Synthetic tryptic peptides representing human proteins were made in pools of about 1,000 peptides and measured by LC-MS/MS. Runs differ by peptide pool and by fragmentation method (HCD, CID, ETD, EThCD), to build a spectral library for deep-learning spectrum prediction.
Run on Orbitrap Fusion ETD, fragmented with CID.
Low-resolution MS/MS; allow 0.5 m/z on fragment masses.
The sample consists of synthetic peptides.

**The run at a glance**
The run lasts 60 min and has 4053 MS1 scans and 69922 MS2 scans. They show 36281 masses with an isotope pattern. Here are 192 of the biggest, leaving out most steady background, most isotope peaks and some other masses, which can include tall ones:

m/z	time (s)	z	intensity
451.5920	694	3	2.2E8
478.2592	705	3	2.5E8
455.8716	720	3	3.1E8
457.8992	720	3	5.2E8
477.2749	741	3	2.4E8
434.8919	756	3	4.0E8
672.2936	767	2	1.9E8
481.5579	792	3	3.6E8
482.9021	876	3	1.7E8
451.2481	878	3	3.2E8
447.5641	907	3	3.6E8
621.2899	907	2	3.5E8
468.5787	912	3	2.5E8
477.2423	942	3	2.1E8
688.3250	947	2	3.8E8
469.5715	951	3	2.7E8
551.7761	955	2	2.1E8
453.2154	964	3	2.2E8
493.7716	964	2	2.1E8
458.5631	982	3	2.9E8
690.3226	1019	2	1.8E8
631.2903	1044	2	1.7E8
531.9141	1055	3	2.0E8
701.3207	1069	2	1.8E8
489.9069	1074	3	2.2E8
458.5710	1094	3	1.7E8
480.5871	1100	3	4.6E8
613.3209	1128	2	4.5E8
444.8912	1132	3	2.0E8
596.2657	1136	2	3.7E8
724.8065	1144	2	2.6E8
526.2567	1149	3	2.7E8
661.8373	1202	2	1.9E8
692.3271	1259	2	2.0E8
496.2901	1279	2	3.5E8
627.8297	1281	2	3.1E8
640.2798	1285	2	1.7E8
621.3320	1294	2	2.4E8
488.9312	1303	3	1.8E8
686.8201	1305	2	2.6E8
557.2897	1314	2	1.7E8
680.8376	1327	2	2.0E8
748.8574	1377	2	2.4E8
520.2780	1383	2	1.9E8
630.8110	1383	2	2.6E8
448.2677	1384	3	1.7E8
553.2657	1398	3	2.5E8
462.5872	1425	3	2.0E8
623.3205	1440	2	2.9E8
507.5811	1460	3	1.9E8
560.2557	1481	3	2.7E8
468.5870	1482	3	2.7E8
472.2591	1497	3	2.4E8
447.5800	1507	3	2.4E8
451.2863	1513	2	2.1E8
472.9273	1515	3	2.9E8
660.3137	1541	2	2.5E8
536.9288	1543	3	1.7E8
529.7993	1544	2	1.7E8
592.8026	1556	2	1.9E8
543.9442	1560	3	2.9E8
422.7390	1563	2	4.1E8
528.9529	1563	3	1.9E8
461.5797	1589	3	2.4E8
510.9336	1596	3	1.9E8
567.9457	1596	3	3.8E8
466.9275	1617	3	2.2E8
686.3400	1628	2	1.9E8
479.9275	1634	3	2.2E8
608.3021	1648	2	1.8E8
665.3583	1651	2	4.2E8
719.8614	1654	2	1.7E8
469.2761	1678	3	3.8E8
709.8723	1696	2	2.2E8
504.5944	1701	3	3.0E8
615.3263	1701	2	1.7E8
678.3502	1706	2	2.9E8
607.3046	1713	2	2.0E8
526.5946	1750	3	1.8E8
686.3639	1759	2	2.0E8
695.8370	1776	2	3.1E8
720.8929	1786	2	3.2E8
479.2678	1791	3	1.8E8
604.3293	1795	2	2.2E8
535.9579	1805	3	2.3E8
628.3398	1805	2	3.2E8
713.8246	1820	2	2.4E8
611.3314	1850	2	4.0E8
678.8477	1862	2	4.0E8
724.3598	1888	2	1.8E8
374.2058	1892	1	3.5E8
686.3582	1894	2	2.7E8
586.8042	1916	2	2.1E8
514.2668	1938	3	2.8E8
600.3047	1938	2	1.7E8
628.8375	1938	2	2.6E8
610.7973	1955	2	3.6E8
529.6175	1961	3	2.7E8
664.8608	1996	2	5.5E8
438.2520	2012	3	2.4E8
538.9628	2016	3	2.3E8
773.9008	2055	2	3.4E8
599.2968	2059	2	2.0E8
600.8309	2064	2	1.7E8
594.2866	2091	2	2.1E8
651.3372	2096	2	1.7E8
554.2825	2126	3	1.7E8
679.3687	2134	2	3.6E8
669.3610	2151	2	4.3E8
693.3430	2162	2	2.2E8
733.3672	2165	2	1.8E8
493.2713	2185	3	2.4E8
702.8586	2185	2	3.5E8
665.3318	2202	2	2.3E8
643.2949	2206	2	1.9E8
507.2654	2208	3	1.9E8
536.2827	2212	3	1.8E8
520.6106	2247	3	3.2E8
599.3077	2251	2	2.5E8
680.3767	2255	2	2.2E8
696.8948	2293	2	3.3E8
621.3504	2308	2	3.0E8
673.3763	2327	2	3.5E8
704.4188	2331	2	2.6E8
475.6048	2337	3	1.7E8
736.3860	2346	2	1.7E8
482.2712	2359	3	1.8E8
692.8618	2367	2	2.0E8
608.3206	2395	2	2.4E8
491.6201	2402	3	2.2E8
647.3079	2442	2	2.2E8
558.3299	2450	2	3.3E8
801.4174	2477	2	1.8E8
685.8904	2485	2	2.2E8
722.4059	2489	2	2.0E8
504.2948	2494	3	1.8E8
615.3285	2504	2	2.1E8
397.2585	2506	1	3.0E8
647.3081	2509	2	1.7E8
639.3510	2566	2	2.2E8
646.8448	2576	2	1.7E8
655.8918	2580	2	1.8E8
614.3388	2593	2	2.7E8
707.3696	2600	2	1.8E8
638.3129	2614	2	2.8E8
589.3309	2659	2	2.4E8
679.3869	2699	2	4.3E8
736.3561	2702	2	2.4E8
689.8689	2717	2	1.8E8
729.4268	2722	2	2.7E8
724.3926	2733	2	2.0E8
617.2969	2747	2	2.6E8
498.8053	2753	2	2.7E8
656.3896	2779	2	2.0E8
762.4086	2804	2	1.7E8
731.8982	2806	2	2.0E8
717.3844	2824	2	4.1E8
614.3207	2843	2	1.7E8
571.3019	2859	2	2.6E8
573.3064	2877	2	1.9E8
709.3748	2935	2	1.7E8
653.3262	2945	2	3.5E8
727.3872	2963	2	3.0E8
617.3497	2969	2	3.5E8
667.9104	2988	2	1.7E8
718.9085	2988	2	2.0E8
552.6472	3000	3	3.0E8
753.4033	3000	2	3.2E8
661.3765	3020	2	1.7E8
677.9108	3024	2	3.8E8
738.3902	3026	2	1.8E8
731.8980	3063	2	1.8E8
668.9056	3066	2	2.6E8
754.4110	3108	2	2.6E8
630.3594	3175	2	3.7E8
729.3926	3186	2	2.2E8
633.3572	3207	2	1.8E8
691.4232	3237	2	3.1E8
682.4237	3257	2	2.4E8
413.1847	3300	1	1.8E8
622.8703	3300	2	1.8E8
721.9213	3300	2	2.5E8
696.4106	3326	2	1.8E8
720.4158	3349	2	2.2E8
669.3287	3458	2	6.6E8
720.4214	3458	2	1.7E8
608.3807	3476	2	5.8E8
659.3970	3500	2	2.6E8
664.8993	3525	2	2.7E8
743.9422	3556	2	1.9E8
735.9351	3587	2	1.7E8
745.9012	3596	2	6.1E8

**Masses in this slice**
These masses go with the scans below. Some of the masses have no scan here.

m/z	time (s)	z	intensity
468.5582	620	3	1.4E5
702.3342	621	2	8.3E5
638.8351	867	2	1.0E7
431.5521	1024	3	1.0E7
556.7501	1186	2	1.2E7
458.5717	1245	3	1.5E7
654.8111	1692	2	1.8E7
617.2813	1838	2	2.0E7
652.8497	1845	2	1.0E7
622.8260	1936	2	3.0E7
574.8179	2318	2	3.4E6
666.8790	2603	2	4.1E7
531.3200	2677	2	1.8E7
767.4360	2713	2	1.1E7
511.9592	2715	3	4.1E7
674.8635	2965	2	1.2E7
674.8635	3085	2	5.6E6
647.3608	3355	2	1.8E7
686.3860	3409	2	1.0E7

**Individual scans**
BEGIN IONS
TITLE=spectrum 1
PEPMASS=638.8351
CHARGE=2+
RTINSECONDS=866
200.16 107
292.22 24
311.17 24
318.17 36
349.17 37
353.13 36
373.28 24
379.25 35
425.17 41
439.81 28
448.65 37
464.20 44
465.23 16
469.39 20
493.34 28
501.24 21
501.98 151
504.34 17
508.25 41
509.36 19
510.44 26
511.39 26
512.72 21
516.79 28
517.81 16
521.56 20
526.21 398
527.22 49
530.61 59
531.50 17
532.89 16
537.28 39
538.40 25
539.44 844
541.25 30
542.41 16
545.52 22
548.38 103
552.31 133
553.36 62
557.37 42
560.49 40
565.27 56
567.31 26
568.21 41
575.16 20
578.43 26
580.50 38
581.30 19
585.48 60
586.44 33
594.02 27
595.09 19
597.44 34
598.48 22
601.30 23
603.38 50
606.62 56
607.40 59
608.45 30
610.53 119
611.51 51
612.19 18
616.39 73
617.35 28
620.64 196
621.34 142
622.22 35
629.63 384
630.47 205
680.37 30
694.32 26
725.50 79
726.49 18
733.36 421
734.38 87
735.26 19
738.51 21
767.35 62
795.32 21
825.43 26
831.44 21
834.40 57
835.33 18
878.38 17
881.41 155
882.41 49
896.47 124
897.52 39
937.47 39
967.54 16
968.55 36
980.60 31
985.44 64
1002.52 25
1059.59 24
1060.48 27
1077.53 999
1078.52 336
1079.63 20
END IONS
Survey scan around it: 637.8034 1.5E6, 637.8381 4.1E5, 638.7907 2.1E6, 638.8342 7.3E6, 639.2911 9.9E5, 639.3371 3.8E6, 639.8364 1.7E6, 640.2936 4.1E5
Peptide call: AKPVNSKPDSAY
Conf.: 99%
Peak identities: 200.16 b2, 379.25 b4-NH3, 493.34 b5-NH3, 510.44 b5, 539.44 y10(2+), 548.38 b11(2+), 552.31 y5, 553.36 y5 M+1, 597.44 b6, 629.63 prec-H2O(2+), 680.37 y6, 725.50 b7, 726.49 b7 M+1, 767.35 y7, 881.41 y8, 882.41 y8 M+1, 937.47 b9, 1059.59 y10-H2O, 1060.48 y10-NH3, 1077.53 y10, 1078.52 y10 M+1

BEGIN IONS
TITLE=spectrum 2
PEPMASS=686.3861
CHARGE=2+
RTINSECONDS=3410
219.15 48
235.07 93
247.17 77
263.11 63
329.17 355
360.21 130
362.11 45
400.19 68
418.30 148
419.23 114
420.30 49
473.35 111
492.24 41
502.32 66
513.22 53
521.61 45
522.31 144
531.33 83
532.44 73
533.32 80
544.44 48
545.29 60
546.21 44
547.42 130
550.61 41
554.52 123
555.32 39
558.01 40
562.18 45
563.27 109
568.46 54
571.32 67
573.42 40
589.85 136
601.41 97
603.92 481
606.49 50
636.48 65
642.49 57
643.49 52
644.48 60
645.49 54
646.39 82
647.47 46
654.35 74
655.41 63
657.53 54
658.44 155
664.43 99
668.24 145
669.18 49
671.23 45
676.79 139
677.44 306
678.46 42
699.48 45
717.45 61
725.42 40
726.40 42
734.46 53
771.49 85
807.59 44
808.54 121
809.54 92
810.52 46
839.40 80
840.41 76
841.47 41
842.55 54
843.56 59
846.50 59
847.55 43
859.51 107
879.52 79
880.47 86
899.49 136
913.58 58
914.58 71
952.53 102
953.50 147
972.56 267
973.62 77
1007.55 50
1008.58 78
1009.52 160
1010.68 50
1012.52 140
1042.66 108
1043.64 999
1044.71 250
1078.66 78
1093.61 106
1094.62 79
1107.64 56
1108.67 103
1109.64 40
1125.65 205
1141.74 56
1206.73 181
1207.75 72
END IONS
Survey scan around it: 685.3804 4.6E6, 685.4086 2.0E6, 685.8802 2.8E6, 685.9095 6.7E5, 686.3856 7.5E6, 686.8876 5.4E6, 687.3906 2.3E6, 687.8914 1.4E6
Peptide call: VFLLKEELAYF
Conf.: 99%
Peak identities: 219.15 a2, 247.17 b2, 329.17 y2, 360.21 b3, 400.19 y3, 473.35 b4, 513.22 y4, 522.31 b9(2+), 554.52 y9-H2O(2+), 563.27 y9(2+), 573.42 a5, 601.41 b5, 603.92 b10(2+), 677.44 prec-H2O(2+), 771.49 y6, 842.55 b7-NH3, 859.51 b7, 899.49 y7, 972.56 b8, 973.62 b8 M+1, 1012.52 y8, 1043.64 b9, 1044.71 b9 M+1, 1107.64 y9-H2O, 1125.65 y9, 1206.73 b10, 1207.75 b10 M+1

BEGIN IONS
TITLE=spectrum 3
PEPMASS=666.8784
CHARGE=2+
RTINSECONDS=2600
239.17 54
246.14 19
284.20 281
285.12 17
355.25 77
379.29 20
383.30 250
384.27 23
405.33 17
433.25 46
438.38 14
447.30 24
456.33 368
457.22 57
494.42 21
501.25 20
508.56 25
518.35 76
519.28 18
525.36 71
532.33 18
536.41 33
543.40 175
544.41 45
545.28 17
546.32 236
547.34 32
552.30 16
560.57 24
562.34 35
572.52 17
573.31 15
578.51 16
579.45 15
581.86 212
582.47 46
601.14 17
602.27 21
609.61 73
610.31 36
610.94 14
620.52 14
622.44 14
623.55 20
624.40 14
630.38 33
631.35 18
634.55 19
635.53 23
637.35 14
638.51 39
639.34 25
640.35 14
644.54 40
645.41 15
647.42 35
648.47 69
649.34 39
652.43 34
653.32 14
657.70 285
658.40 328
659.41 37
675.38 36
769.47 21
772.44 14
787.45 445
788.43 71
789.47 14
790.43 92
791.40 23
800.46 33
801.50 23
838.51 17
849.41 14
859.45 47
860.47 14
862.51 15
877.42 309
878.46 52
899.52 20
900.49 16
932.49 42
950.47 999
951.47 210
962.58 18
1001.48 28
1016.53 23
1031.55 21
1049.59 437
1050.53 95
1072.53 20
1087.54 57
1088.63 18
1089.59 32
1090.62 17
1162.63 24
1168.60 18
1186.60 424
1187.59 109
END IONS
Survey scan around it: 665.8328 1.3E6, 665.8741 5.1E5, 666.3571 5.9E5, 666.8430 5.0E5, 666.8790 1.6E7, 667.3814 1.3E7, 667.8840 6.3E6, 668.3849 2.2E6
Peptide call: GLIVYEDSPLVK
Conf.: 99%
Peak identities: 284.20 b3, 355.25 a4, 383.30 b4, 384.27 b4 M+1, 456.33 y4, 457.22 y4 M+1, 518.35 a5, 543.40 y5, 544.41 y5 M+1, 546.32 b5, 547.34 b5 M+1, 581.86 y10(2+), 638.51 y11(2+), 647.42 a6, 657.70 prec-H2O(2+), 658.40 y6, 659.41 y6 M+1, 675.38 b6, 769.47 y7-H2O, 787.45 y7, 788.43 y7 M+1, 790.43 b7, 791.40 b7 M+1, 859.45 b8-H2O, 860.47 b8-H2O M+1, 877.42 b8, 878.46 b8 M+1, 932.49 y8-H2O, 950.47 y8, 951.47 y8 M+1, 1031.55 y9-H2O, 1049.59 y9, 1050.53 y9 M+1, 1087.54 b10, 1088.63 b10 M+1, 1162.63 y10, 1186.60 b11, 1187.59 b11 M+1

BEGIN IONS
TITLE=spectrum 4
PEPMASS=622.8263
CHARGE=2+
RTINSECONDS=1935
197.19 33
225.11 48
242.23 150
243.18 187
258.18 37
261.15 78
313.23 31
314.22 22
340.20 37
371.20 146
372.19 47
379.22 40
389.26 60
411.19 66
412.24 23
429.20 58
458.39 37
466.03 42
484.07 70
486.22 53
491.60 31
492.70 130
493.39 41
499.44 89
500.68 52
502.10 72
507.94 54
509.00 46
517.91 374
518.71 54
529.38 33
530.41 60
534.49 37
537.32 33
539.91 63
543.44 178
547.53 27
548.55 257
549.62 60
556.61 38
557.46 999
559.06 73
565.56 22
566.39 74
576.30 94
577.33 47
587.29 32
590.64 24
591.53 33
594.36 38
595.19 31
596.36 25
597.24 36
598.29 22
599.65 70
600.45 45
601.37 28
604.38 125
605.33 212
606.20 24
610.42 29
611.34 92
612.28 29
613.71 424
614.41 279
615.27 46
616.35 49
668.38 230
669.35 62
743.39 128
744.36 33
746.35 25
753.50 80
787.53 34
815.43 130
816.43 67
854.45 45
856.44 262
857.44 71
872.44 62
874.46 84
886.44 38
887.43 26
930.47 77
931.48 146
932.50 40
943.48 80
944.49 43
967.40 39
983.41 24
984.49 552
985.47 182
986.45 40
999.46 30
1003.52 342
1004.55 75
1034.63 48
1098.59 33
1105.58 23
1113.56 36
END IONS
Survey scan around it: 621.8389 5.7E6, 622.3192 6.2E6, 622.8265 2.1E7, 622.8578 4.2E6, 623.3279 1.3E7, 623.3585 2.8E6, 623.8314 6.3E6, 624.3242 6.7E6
Peptide call: LQEKEDLQEL
Conf.: 99%
Peak identities: 225.11 b2-NH3, 242.23 b2, 243.18 y2-H2O, 261.15 y2, 371.20 b3, 389.26 y3, 499.44 b4, 557.46 b9(2+) or y9-H2O(2+), 610.42 b5-H2O, 611.34 b5-NH3, 612.28 b5-NH3 M+1, 613.71 prec-H2O(2+), 743.39 b6, 744.36 b6 M+1, 746.35 y6, 856.44 b7, 874.46 y7, 984.49 b8, 1003.52 y8, 1004.55 y8 M+1

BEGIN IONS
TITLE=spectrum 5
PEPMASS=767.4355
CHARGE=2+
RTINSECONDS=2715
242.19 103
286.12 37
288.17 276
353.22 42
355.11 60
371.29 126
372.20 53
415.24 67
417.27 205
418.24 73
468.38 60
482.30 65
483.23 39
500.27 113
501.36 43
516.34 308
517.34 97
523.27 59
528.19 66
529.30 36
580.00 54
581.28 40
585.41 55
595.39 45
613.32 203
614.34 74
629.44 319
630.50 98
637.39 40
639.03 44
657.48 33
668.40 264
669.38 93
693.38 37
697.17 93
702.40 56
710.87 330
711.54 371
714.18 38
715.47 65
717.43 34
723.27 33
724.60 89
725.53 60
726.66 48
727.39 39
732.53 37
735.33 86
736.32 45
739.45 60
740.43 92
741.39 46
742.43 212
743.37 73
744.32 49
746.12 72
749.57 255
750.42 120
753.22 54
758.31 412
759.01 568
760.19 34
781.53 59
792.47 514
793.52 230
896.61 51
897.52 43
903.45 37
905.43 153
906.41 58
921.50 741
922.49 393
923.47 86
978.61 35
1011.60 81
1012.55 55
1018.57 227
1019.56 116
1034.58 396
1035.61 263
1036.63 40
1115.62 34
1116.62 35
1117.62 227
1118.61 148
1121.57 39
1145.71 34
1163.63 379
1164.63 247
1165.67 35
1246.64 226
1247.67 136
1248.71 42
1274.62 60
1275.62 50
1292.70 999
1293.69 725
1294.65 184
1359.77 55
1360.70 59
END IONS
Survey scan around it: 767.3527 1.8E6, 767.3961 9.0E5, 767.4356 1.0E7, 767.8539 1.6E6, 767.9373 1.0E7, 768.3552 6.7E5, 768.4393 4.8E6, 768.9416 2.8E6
Peptide call: IKEEIEYLVELR
Conf.: 99%
Peak identities: 242.19 b2, 288.17 y2, 353.22 b3-H2O, 371.29 b3, 417.27 y3, 418.24 y3 M+1, 482.30 b4-H2O, 500.27 b4, 501.36 b4 M+1, 516.34 y4, 517.34 y4 M+1, 585.41 a5, 595.39 b5-H2O, 613.32 b5, 614.34 b5 M+1, 629.44 y5, 630.50 y5 M+1, 710.87 y11(2+), 742.43 b6, 743.37 b6 M+1, 758.31 prec-H2O(2+), 792.47 y6, 793.52 y6 M+1, 903.45 y7-H2O, 905.43 b7, 906.41 b7 M+1, 921.50 y7, 922.49 y7 M+1, 1018.57 b8, 1019.56 b8 M+1, 1034.58 y8, 1035.61 y8 M+1, 1117.62 b9, 1118.61 b9 M+1, 1145.71 y9-H2O, 1163.63 y9, 1164.63 y9 M+1, 1246.64 b10, 1247.67 b10 M+1, 1274.62 y10-H2O, 1292.70 y10, 1293.69 y10 M+1, 1359.77 b11

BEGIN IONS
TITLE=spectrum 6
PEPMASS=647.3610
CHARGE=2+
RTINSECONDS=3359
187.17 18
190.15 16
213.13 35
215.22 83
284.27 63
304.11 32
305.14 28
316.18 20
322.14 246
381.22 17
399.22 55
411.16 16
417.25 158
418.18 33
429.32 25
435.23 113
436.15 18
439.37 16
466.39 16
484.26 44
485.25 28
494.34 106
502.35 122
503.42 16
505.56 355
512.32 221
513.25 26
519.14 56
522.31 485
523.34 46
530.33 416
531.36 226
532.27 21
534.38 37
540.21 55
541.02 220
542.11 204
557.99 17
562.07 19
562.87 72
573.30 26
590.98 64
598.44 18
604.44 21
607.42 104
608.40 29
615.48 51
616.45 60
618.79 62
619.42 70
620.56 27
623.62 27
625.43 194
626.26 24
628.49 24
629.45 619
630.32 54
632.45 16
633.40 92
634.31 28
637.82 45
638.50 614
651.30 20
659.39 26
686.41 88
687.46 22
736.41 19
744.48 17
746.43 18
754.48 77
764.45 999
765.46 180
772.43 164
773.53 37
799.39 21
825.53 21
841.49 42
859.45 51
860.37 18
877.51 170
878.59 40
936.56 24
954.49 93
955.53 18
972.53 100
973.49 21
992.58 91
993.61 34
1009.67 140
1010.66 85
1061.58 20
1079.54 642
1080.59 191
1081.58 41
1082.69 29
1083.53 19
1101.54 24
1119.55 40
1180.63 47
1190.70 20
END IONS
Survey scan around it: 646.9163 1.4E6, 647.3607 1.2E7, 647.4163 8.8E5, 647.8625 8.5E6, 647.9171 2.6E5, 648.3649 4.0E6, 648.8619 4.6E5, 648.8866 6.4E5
Peptide call: LTSDIIESIFR
Conf.: 99%
Peak identities: 187.17 a2, 215.22 b2, 284.27 b3-H2O, 304.11 y2-H2O, 322.14 y2, 399.22 b4-H2O, 417.25 b4, 435.23 y3, 436.15 y3 M+1, 512.32 b5-H2O, 513.25 b5-H2O M+1, 522.31 y4, 523.34 y4 M+1, 530.33 b5, 625.43 b6-H2O, 626.26 b6-H2O M+1, 633.40 y5-H2O, 638.50 prec-H2O(2+), 651.30 y5, 746.43 y6-H2O, 754.48 b7-H2O, 764.45 y6, 765.46 y6 M+1, 772.43 b7, 773.53 b7 M+1, 841.49 b8-H2O, 859.45 b8, 860.37 b8 M+1, 877.51 y7, 878.59 y7 M+1, 954.49 b9-H2O, 972.53 b9, 973.49 b9 M+1, 992.58 y8, 993.61 y8 M+1, 1061.58 y9-H2O, 1079.54 y9, 1080.59 y9 M+1, 1101.54 b10-H2O, 1119.55 b10, 1180.63 y10

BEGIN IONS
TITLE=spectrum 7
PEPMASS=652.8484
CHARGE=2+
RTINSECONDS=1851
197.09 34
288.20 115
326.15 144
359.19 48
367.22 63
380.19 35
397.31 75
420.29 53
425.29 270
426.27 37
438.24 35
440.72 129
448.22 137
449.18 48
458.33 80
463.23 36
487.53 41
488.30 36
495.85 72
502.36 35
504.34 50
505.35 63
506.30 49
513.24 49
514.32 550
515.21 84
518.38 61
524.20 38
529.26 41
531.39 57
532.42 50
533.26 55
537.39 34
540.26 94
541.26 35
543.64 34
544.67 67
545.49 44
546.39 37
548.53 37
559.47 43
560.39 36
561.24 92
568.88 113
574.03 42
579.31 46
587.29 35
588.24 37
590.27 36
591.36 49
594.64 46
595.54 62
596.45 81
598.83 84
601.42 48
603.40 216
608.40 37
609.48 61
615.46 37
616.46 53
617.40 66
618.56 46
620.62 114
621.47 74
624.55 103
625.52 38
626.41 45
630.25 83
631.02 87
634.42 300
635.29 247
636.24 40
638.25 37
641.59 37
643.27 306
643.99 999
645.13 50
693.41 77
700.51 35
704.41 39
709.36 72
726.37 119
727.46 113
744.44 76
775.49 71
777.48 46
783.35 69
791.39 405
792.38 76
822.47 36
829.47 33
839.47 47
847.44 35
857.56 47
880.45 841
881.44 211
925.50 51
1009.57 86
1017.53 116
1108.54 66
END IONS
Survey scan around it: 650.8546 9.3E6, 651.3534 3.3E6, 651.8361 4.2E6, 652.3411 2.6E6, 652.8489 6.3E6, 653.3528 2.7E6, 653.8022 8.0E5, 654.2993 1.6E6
Peptide call: VPVEPGPDPELR
Conf.: 99%
Peak identities: 197.09 b2, 288.20 y2, 397.31 a4, 425.29 b4, 426.27 b4 M+1, 440.72 y8(2+), 504.34 b5-H2O, 514.32 y4, 515.21 y4 M+1, 561.24 b6-H2O, 579.31 b6, 603.40 y11(2+), 643.99 prec-H2O(2+), 709.36 y6-NH3, 726.37 y6, 783.35 y7, 791.39 b8, 792.38 b8 M+1, 880.45 y8, 881.44 y8 M+1, 1009.57 y9, 1017.53 b10, 1108.54 y10

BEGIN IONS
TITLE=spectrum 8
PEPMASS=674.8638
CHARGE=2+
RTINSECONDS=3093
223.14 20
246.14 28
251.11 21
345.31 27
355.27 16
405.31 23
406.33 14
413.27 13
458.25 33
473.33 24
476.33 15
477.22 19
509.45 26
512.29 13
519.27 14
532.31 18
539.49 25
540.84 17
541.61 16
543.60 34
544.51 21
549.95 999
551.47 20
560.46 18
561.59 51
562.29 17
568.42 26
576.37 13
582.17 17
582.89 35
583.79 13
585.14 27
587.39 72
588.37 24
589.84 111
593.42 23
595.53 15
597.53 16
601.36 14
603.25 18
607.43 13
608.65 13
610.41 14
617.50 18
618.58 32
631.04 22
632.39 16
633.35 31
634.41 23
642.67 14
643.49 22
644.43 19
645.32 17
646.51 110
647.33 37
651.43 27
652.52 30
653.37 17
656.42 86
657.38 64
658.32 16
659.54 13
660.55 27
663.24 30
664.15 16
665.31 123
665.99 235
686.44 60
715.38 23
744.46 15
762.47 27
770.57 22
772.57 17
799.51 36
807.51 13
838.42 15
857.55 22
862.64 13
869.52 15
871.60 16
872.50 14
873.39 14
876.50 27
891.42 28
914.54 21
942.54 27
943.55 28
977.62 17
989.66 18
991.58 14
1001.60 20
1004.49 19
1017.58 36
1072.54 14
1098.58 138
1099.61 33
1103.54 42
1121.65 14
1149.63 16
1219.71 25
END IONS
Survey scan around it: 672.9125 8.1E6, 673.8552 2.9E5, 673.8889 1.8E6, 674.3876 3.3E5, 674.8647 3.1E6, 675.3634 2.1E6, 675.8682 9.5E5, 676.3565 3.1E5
Peptide call: YSPSDLVELVAR
Conf.: 99%
Peak identities: 223.14 a2, 246.14 y2, 251.11 b2, 345.31 y3, 458.25 y4, 549.95 y10(2+), 587.39 y5, 588.37 y5 M+1, 593.42 y11(2+), 663.24 b6, 664.15 b6 M+1, 665.99 prec-H2O(2+), 686.44 y6, 762.47 b7, 799.51 y7, 891.42 b8, 914.54 y8, 1001.60 y9, 1098.58 y10, 1099.61 y10 M+1, 1103.54 b10

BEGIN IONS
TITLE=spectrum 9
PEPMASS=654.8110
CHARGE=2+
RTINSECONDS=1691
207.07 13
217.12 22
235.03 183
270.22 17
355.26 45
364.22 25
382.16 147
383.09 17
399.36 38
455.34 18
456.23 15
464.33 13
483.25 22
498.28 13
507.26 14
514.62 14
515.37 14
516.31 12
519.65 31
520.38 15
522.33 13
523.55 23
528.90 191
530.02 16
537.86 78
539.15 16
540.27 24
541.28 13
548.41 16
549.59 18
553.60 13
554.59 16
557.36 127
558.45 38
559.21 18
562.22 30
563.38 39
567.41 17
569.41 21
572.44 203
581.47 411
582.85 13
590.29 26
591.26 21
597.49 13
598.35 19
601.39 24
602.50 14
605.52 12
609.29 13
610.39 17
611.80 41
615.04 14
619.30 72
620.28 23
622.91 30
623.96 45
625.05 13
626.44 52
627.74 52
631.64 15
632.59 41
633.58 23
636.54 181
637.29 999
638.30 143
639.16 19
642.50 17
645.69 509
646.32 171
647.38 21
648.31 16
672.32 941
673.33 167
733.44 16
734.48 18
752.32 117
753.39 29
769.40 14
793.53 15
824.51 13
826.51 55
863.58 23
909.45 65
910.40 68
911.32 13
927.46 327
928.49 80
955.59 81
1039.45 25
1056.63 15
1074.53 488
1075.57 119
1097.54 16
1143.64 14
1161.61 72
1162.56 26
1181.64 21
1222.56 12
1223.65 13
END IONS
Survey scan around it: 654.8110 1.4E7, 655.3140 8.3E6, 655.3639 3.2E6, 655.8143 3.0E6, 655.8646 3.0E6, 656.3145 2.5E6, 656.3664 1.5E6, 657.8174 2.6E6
Peptide call: RLEGTDPGTFSE
Conf.: 99%
Peak identities: 217.12 y2-H2O, 235.03 y2, 364.22 y3-H2O, 382.16 y3, 383.09 y3 M+1, 399.36 b3, 483.25 y4, 528.90 b10-H2O(2+), 557.36 b5, 558.45 b5 M+1, 572.44 b11-H2O(2+), 581.47 b11(2+), 619.30 y6-H2O, 620.28 y6-H2O M+1, 637.29 y6, 638.30 y6 M+1, 645.69 prec-H2O(2+), 672.32 b6, 673.33 b6 M+1, 752.32 y7, 753.39 y7 M+1, 826.51 b8, 909.45 b9-H2O, 927.46 b9, 928.49 b9 M+1, 1039.45 y10, 1074.53 b10, 1075.57 b10 M+1, 1161.61 b11, 1162.56 b11 M+1

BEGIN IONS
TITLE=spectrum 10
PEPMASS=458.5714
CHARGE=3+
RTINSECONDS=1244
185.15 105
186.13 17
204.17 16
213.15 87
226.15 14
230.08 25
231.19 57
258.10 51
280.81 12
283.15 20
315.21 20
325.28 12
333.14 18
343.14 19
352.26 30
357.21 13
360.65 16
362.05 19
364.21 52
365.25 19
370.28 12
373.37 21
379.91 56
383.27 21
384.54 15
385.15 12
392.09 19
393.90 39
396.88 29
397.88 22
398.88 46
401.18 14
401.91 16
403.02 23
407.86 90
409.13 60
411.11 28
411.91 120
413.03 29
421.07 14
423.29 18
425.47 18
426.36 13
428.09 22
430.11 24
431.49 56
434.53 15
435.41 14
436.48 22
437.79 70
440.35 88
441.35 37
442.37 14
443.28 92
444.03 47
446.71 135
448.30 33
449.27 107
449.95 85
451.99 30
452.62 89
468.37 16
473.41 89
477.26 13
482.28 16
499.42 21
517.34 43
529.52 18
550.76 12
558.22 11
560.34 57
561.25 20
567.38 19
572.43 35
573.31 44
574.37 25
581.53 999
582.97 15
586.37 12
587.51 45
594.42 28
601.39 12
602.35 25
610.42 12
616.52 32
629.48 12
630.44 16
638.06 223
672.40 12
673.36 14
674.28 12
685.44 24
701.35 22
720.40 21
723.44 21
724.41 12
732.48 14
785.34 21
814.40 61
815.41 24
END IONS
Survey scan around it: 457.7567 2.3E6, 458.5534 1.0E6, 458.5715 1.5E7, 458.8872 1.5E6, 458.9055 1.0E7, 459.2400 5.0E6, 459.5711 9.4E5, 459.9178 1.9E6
Peptide call: VIKPESC(cam)VPC(cam)GK
Conf.: 99%
Peak identities: 185.15 a2, 213.15 b2, 364.21 y3, 407.86 b7(2+), 443.28 y4-H2O, 452.62 prec-H2O(3+), 517.34 y9(2+), 560.34 y5, 561.25 y5 M+1, 581.53 y10(2+), 638.06 y11(2+), 720.40 y6, 814.40 b7, 815.41 b7 M+1

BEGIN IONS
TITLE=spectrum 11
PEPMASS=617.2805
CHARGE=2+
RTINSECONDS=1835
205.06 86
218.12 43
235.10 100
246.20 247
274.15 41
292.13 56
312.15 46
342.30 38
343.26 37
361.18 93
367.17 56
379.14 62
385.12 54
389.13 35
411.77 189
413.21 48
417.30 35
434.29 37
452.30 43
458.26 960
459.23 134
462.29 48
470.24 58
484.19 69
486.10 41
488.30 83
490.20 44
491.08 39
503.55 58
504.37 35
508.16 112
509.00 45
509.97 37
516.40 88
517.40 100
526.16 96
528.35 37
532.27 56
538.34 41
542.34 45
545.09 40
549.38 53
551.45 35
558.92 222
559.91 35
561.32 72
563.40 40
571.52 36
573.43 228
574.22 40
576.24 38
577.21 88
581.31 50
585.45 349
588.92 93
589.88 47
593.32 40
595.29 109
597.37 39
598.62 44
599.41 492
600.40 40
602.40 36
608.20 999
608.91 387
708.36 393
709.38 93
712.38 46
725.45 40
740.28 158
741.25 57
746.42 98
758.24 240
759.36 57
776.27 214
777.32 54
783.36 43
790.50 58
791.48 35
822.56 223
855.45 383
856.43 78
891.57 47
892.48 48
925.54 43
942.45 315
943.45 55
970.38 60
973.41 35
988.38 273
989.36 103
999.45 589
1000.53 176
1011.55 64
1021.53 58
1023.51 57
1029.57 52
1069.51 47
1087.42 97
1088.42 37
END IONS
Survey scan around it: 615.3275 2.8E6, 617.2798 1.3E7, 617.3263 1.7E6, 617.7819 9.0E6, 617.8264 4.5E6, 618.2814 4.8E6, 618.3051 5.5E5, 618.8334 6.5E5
Peptide call: M(ox)GSSFSYPDVK
Conf.: 99%
Peak identities: 205.06 b2, 246.20 y2, 274.15 b3-H2O, 292.13 b3, 361.18 y3, 379.14 b4, 458.26 y4, 459.23 y4 M+1, 508.16 b5-H2O, 509.00 b5-H2O M+1, 526.16 b5, 595.29 b6-H2O, 608.20 prec-H2O(2+), 708.36 y6, 709.38 y6 M+1, 758.24 b7-H2O, 759.36 b7-H2O M+1, 776.27 b7, 777.32 b7 M+1, 855.45 y7, 856.43 y7 M+1, 942.45 y8, 943.45 y8 M+1, 970.38 b9-H2O, 988.38 b9, 989.36 b9 M+1, 1011.55 y9-H2O, 1029.57 y9, 1087.42 b10, 1088.42 b10 M+1

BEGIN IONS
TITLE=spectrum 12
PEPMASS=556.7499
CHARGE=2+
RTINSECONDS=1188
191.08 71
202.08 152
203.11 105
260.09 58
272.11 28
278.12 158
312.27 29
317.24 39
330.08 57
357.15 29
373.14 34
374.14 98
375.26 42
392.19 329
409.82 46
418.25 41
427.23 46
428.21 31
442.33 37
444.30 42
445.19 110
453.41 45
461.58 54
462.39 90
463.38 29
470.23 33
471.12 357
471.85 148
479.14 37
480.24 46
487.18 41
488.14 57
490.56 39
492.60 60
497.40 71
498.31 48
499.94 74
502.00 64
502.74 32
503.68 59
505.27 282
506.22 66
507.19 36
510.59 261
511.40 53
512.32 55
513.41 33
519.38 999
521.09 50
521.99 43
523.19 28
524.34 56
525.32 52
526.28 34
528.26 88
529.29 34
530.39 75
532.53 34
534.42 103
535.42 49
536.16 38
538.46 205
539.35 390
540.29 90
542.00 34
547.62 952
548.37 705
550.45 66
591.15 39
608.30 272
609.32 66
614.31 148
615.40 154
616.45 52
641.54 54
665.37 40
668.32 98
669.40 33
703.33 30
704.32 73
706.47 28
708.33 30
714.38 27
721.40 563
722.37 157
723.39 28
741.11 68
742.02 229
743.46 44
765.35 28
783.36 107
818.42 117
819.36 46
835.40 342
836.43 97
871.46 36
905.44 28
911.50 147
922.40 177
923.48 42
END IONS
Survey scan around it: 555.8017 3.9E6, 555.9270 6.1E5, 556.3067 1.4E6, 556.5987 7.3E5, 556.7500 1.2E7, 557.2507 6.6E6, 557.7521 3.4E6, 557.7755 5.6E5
Peptide call: SNKDYLNSDG
Conf.: 99%
Peak identities: 191.08 y2, 202.08 b2, 260.09 y3-H2O, 278.12 y3, 312.27 b3-H2O, 374.14 y4-H2O, 392.19 y4, 427.23 b4-H2O, 445.19 b4, 505.27 y5, 506.22 y5 M+1, 519.38 b9(2+), 547.62 prec-H2O(2+), 608.30 b5, 609.32 b5 M+1, 668.32 y6, 669.40 y6 M+1, 703.33 b6-H2O, 704.32 b6-NH3, 721.40 b6, 722.37 b6 M+1, 765.35 y7-H2O, 783.36 y7, 818.42 b7-NH3, 819.36 b7-NH3 M+1, 835.40 b7, 836.43 b7 M+1, 905.44 b8-NH3, 911.50 y8, 922.40 b8, 923.48 b8 M+1

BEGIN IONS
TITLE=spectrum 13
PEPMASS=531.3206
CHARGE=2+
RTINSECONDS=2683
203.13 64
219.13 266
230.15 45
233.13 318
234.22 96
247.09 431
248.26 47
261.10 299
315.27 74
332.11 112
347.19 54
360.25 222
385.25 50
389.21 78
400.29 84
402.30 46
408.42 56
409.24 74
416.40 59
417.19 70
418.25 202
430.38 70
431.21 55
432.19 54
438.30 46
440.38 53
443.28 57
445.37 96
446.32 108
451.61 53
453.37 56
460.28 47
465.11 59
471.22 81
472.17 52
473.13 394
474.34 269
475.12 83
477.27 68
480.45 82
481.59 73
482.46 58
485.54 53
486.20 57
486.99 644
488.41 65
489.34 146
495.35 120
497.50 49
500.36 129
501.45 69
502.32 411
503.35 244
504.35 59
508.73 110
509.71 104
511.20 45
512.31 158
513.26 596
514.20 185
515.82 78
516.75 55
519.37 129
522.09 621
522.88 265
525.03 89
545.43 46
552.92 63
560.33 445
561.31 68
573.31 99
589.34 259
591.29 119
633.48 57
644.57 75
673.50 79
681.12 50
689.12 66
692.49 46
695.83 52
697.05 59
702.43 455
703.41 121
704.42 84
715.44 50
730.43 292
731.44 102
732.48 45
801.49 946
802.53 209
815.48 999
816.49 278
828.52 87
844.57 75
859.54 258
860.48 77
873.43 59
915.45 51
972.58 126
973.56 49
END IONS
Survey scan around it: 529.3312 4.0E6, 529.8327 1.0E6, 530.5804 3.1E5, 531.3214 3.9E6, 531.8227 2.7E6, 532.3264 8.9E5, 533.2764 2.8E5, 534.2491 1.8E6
Relative to scan 2, the neutral mass is about 310.13 Da lighter. Shared peaks include scan 2's b2, b3, b7 and b8. Shifted by that mass: scan 2's y4 to 203.13 (y2 here), y7 to 589.34 (y5 here), y8 to 702.43 (y6 here), y9 to 815.48 (y7 here).
Peptide call: VFLLKEELA
Conf.: 99%
Peak identities: 203.13 y2, 219.13 a2, 247.09 b2, 332.11 y3, 360.25 b3, 443.28 y4-H2O, 445.37 a4, 486.99 b8(2+), 522.09 prec-H2O(2+), 589.34 y5, 702.43 y6, 703.41 y6 M+1, 730.43 b6, 731.44 b6 M+1, 815.48 y7, 816.49 y7 M+1, 859.54 b7, 860.48 b7 M+1, 972.58 b8, 973.56 b8 M+1

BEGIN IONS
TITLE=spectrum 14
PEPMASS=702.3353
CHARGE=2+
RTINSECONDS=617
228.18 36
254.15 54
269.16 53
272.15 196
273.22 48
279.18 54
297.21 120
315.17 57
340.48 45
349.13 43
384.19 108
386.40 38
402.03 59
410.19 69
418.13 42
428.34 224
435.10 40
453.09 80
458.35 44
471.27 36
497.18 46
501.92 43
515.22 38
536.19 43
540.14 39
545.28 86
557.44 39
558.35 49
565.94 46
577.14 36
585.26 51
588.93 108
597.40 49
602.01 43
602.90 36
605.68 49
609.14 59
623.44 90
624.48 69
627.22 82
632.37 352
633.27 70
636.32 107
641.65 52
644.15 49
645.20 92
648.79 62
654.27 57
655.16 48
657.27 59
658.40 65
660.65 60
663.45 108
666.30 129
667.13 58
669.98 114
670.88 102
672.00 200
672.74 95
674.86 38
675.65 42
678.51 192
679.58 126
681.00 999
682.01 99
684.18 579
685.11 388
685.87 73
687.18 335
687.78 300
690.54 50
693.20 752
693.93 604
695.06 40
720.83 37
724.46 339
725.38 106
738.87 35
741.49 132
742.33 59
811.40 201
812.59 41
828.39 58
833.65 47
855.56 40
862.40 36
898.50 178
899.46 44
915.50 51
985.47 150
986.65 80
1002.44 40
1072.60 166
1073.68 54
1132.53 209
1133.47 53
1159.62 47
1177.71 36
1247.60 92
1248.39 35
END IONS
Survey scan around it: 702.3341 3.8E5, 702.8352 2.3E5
Peptide call: (+26)-NSSSSSSPSERPR
Conf.: 90%
Peak identities: 228.18 b2, 272.15 y2, 297.21 b3-H2O, 315.17 b3, 384.19 b4-H2O, 428.34 y3, 471.27 b5-H2O, 545.28 y10(2+), 557.44 y4, 558.35 b6-H2O, 588.93 y11(2+), 623.44 y12-H2O(2+), 632.37 y12(2+), 645.20 b7-H2O, 663.45 b7, 693.20 prec-H2O(2+), 724.46 y6-NH3, 725.38 y6-NH3 M+1, 741.49 y6, 811.40 y7-NH3, 812.59 y7-NH3 M+1, 898.50 y8-NH3, 899.46 y8-NH3 M+1, 915.50 y8, 985.47 y9-NH3, 986.65 y9-NH3 M+1, 1072.60 y10-NH3, 1073.68 y10-NH3 M+1, 1132.53 b11, 1133.47 b11 M+1, 1159.62 y11-NH3

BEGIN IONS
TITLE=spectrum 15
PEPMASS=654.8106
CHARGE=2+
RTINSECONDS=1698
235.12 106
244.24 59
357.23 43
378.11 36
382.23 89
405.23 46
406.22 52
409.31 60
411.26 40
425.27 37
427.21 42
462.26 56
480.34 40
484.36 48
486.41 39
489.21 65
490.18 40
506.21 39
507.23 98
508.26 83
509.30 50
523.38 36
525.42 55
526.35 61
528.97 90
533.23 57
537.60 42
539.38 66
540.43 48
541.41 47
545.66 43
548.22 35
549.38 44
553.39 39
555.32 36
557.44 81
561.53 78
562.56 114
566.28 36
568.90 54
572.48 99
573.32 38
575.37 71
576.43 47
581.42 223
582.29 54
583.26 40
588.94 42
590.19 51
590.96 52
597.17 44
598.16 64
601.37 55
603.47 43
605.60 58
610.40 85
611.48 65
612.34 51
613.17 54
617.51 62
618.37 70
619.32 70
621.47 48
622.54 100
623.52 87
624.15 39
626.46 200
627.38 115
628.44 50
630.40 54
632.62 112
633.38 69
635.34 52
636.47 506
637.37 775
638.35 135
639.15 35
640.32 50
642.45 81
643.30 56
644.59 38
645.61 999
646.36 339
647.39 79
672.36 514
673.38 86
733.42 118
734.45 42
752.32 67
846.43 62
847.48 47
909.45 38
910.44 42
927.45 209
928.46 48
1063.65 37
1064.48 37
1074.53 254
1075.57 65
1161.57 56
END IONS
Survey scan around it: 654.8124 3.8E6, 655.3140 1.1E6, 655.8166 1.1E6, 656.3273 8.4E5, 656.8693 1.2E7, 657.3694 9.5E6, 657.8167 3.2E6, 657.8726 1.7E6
Same precursor as scan 9 and at about the same time. Recurring here: that scan's b5, b6, b9, b10, b11, b11(2+), y2 and y6.
Peptide call: RLEGTDPGTFSE
Conf.: 99%
Peak identities: 235.12 y2, 382.23 y3 or b3-NH3, 539.38 b5-H2O, 557.44 b5, 581.42 b11(2+), 619.32 y6-H2O, 637.37 y6, 638.35 y6 M+1, 645.61 prec-H2O(2+), 672.36 b6, 673.38 b6 M+1, 909.45 b9-H2O, 927.45 b9, 928.46 b9 M+1, 1074.53 b10, 1075.57 b10 M+1, 1161.57 b11

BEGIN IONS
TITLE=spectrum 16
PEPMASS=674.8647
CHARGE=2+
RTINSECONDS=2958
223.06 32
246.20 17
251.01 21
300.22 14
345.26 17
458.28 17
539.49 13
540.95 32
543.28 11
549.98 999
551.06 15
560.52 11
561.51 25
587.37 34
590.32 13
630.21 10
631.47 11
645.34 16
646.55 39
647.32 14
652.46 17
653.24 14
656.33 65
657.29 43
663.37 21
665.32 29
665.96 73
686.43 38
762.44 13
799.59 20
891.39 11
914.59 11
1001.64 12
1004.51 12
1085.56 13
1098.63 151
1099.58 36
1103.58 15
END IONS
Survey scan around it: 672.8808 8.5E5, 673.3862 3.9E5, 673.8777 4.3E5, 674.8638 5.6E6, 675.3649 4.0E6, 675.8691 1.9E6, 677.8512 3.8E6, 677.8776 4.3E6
The same precursor as scan 8, but 2 min earlier. Shared peaks include that scan's b8, b10, y2, y3, y5, y6, y10 and y10(2+).
Peptide call: YSPSDLVELVAR
Conf.: 99%
Peak identities: 223.06 a2, 246.20 y2, 251.01 b2, 345.26 y3, 540.95 y10-H2O(2+), 549.98 y10(2+), 587.37 y5, 663.37 b6, 665.96 prec-H2O(2+), 686.43 y6, 891.39 b8, 1004.51 b9, 1098.63 y10, 1099.58 y10 M+1, 1103.58 b10

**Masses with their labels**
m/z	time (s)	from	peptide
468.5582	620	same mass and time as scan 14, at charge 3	(+26)-NSSSSSSPSERPR
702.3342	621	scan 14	(+26)-NSSSSSSPSERPR
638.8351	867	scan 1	AKPVNSKPDSAY
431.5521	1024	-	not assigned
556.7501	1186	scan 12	SNKDYLNSDG
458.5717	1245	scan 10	VIKPESC(cam)VPC(cam)GK
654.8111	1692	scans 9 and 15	RLEGTDPGTFSE
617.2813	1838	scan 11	M(ox)GSSFSYPDVK
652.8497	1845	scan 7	VPVEPGPDPELR
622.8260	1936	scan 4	LQEKEDLQEL
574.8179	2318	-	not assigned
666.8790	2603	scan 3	GLIVYEDSPLVK
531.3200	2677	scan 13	VFLLKEELA
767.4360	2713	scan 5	IKEEIEYLVELR
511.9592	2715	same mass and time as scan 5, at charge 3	IKEEIEYLVELR
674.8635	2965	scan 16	YSPSDLVELVAR
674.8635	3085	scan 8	YSPSDLVELVAR
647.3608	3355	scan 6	LTSDIIESIFR
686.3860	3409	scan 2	VFLLKEELAYF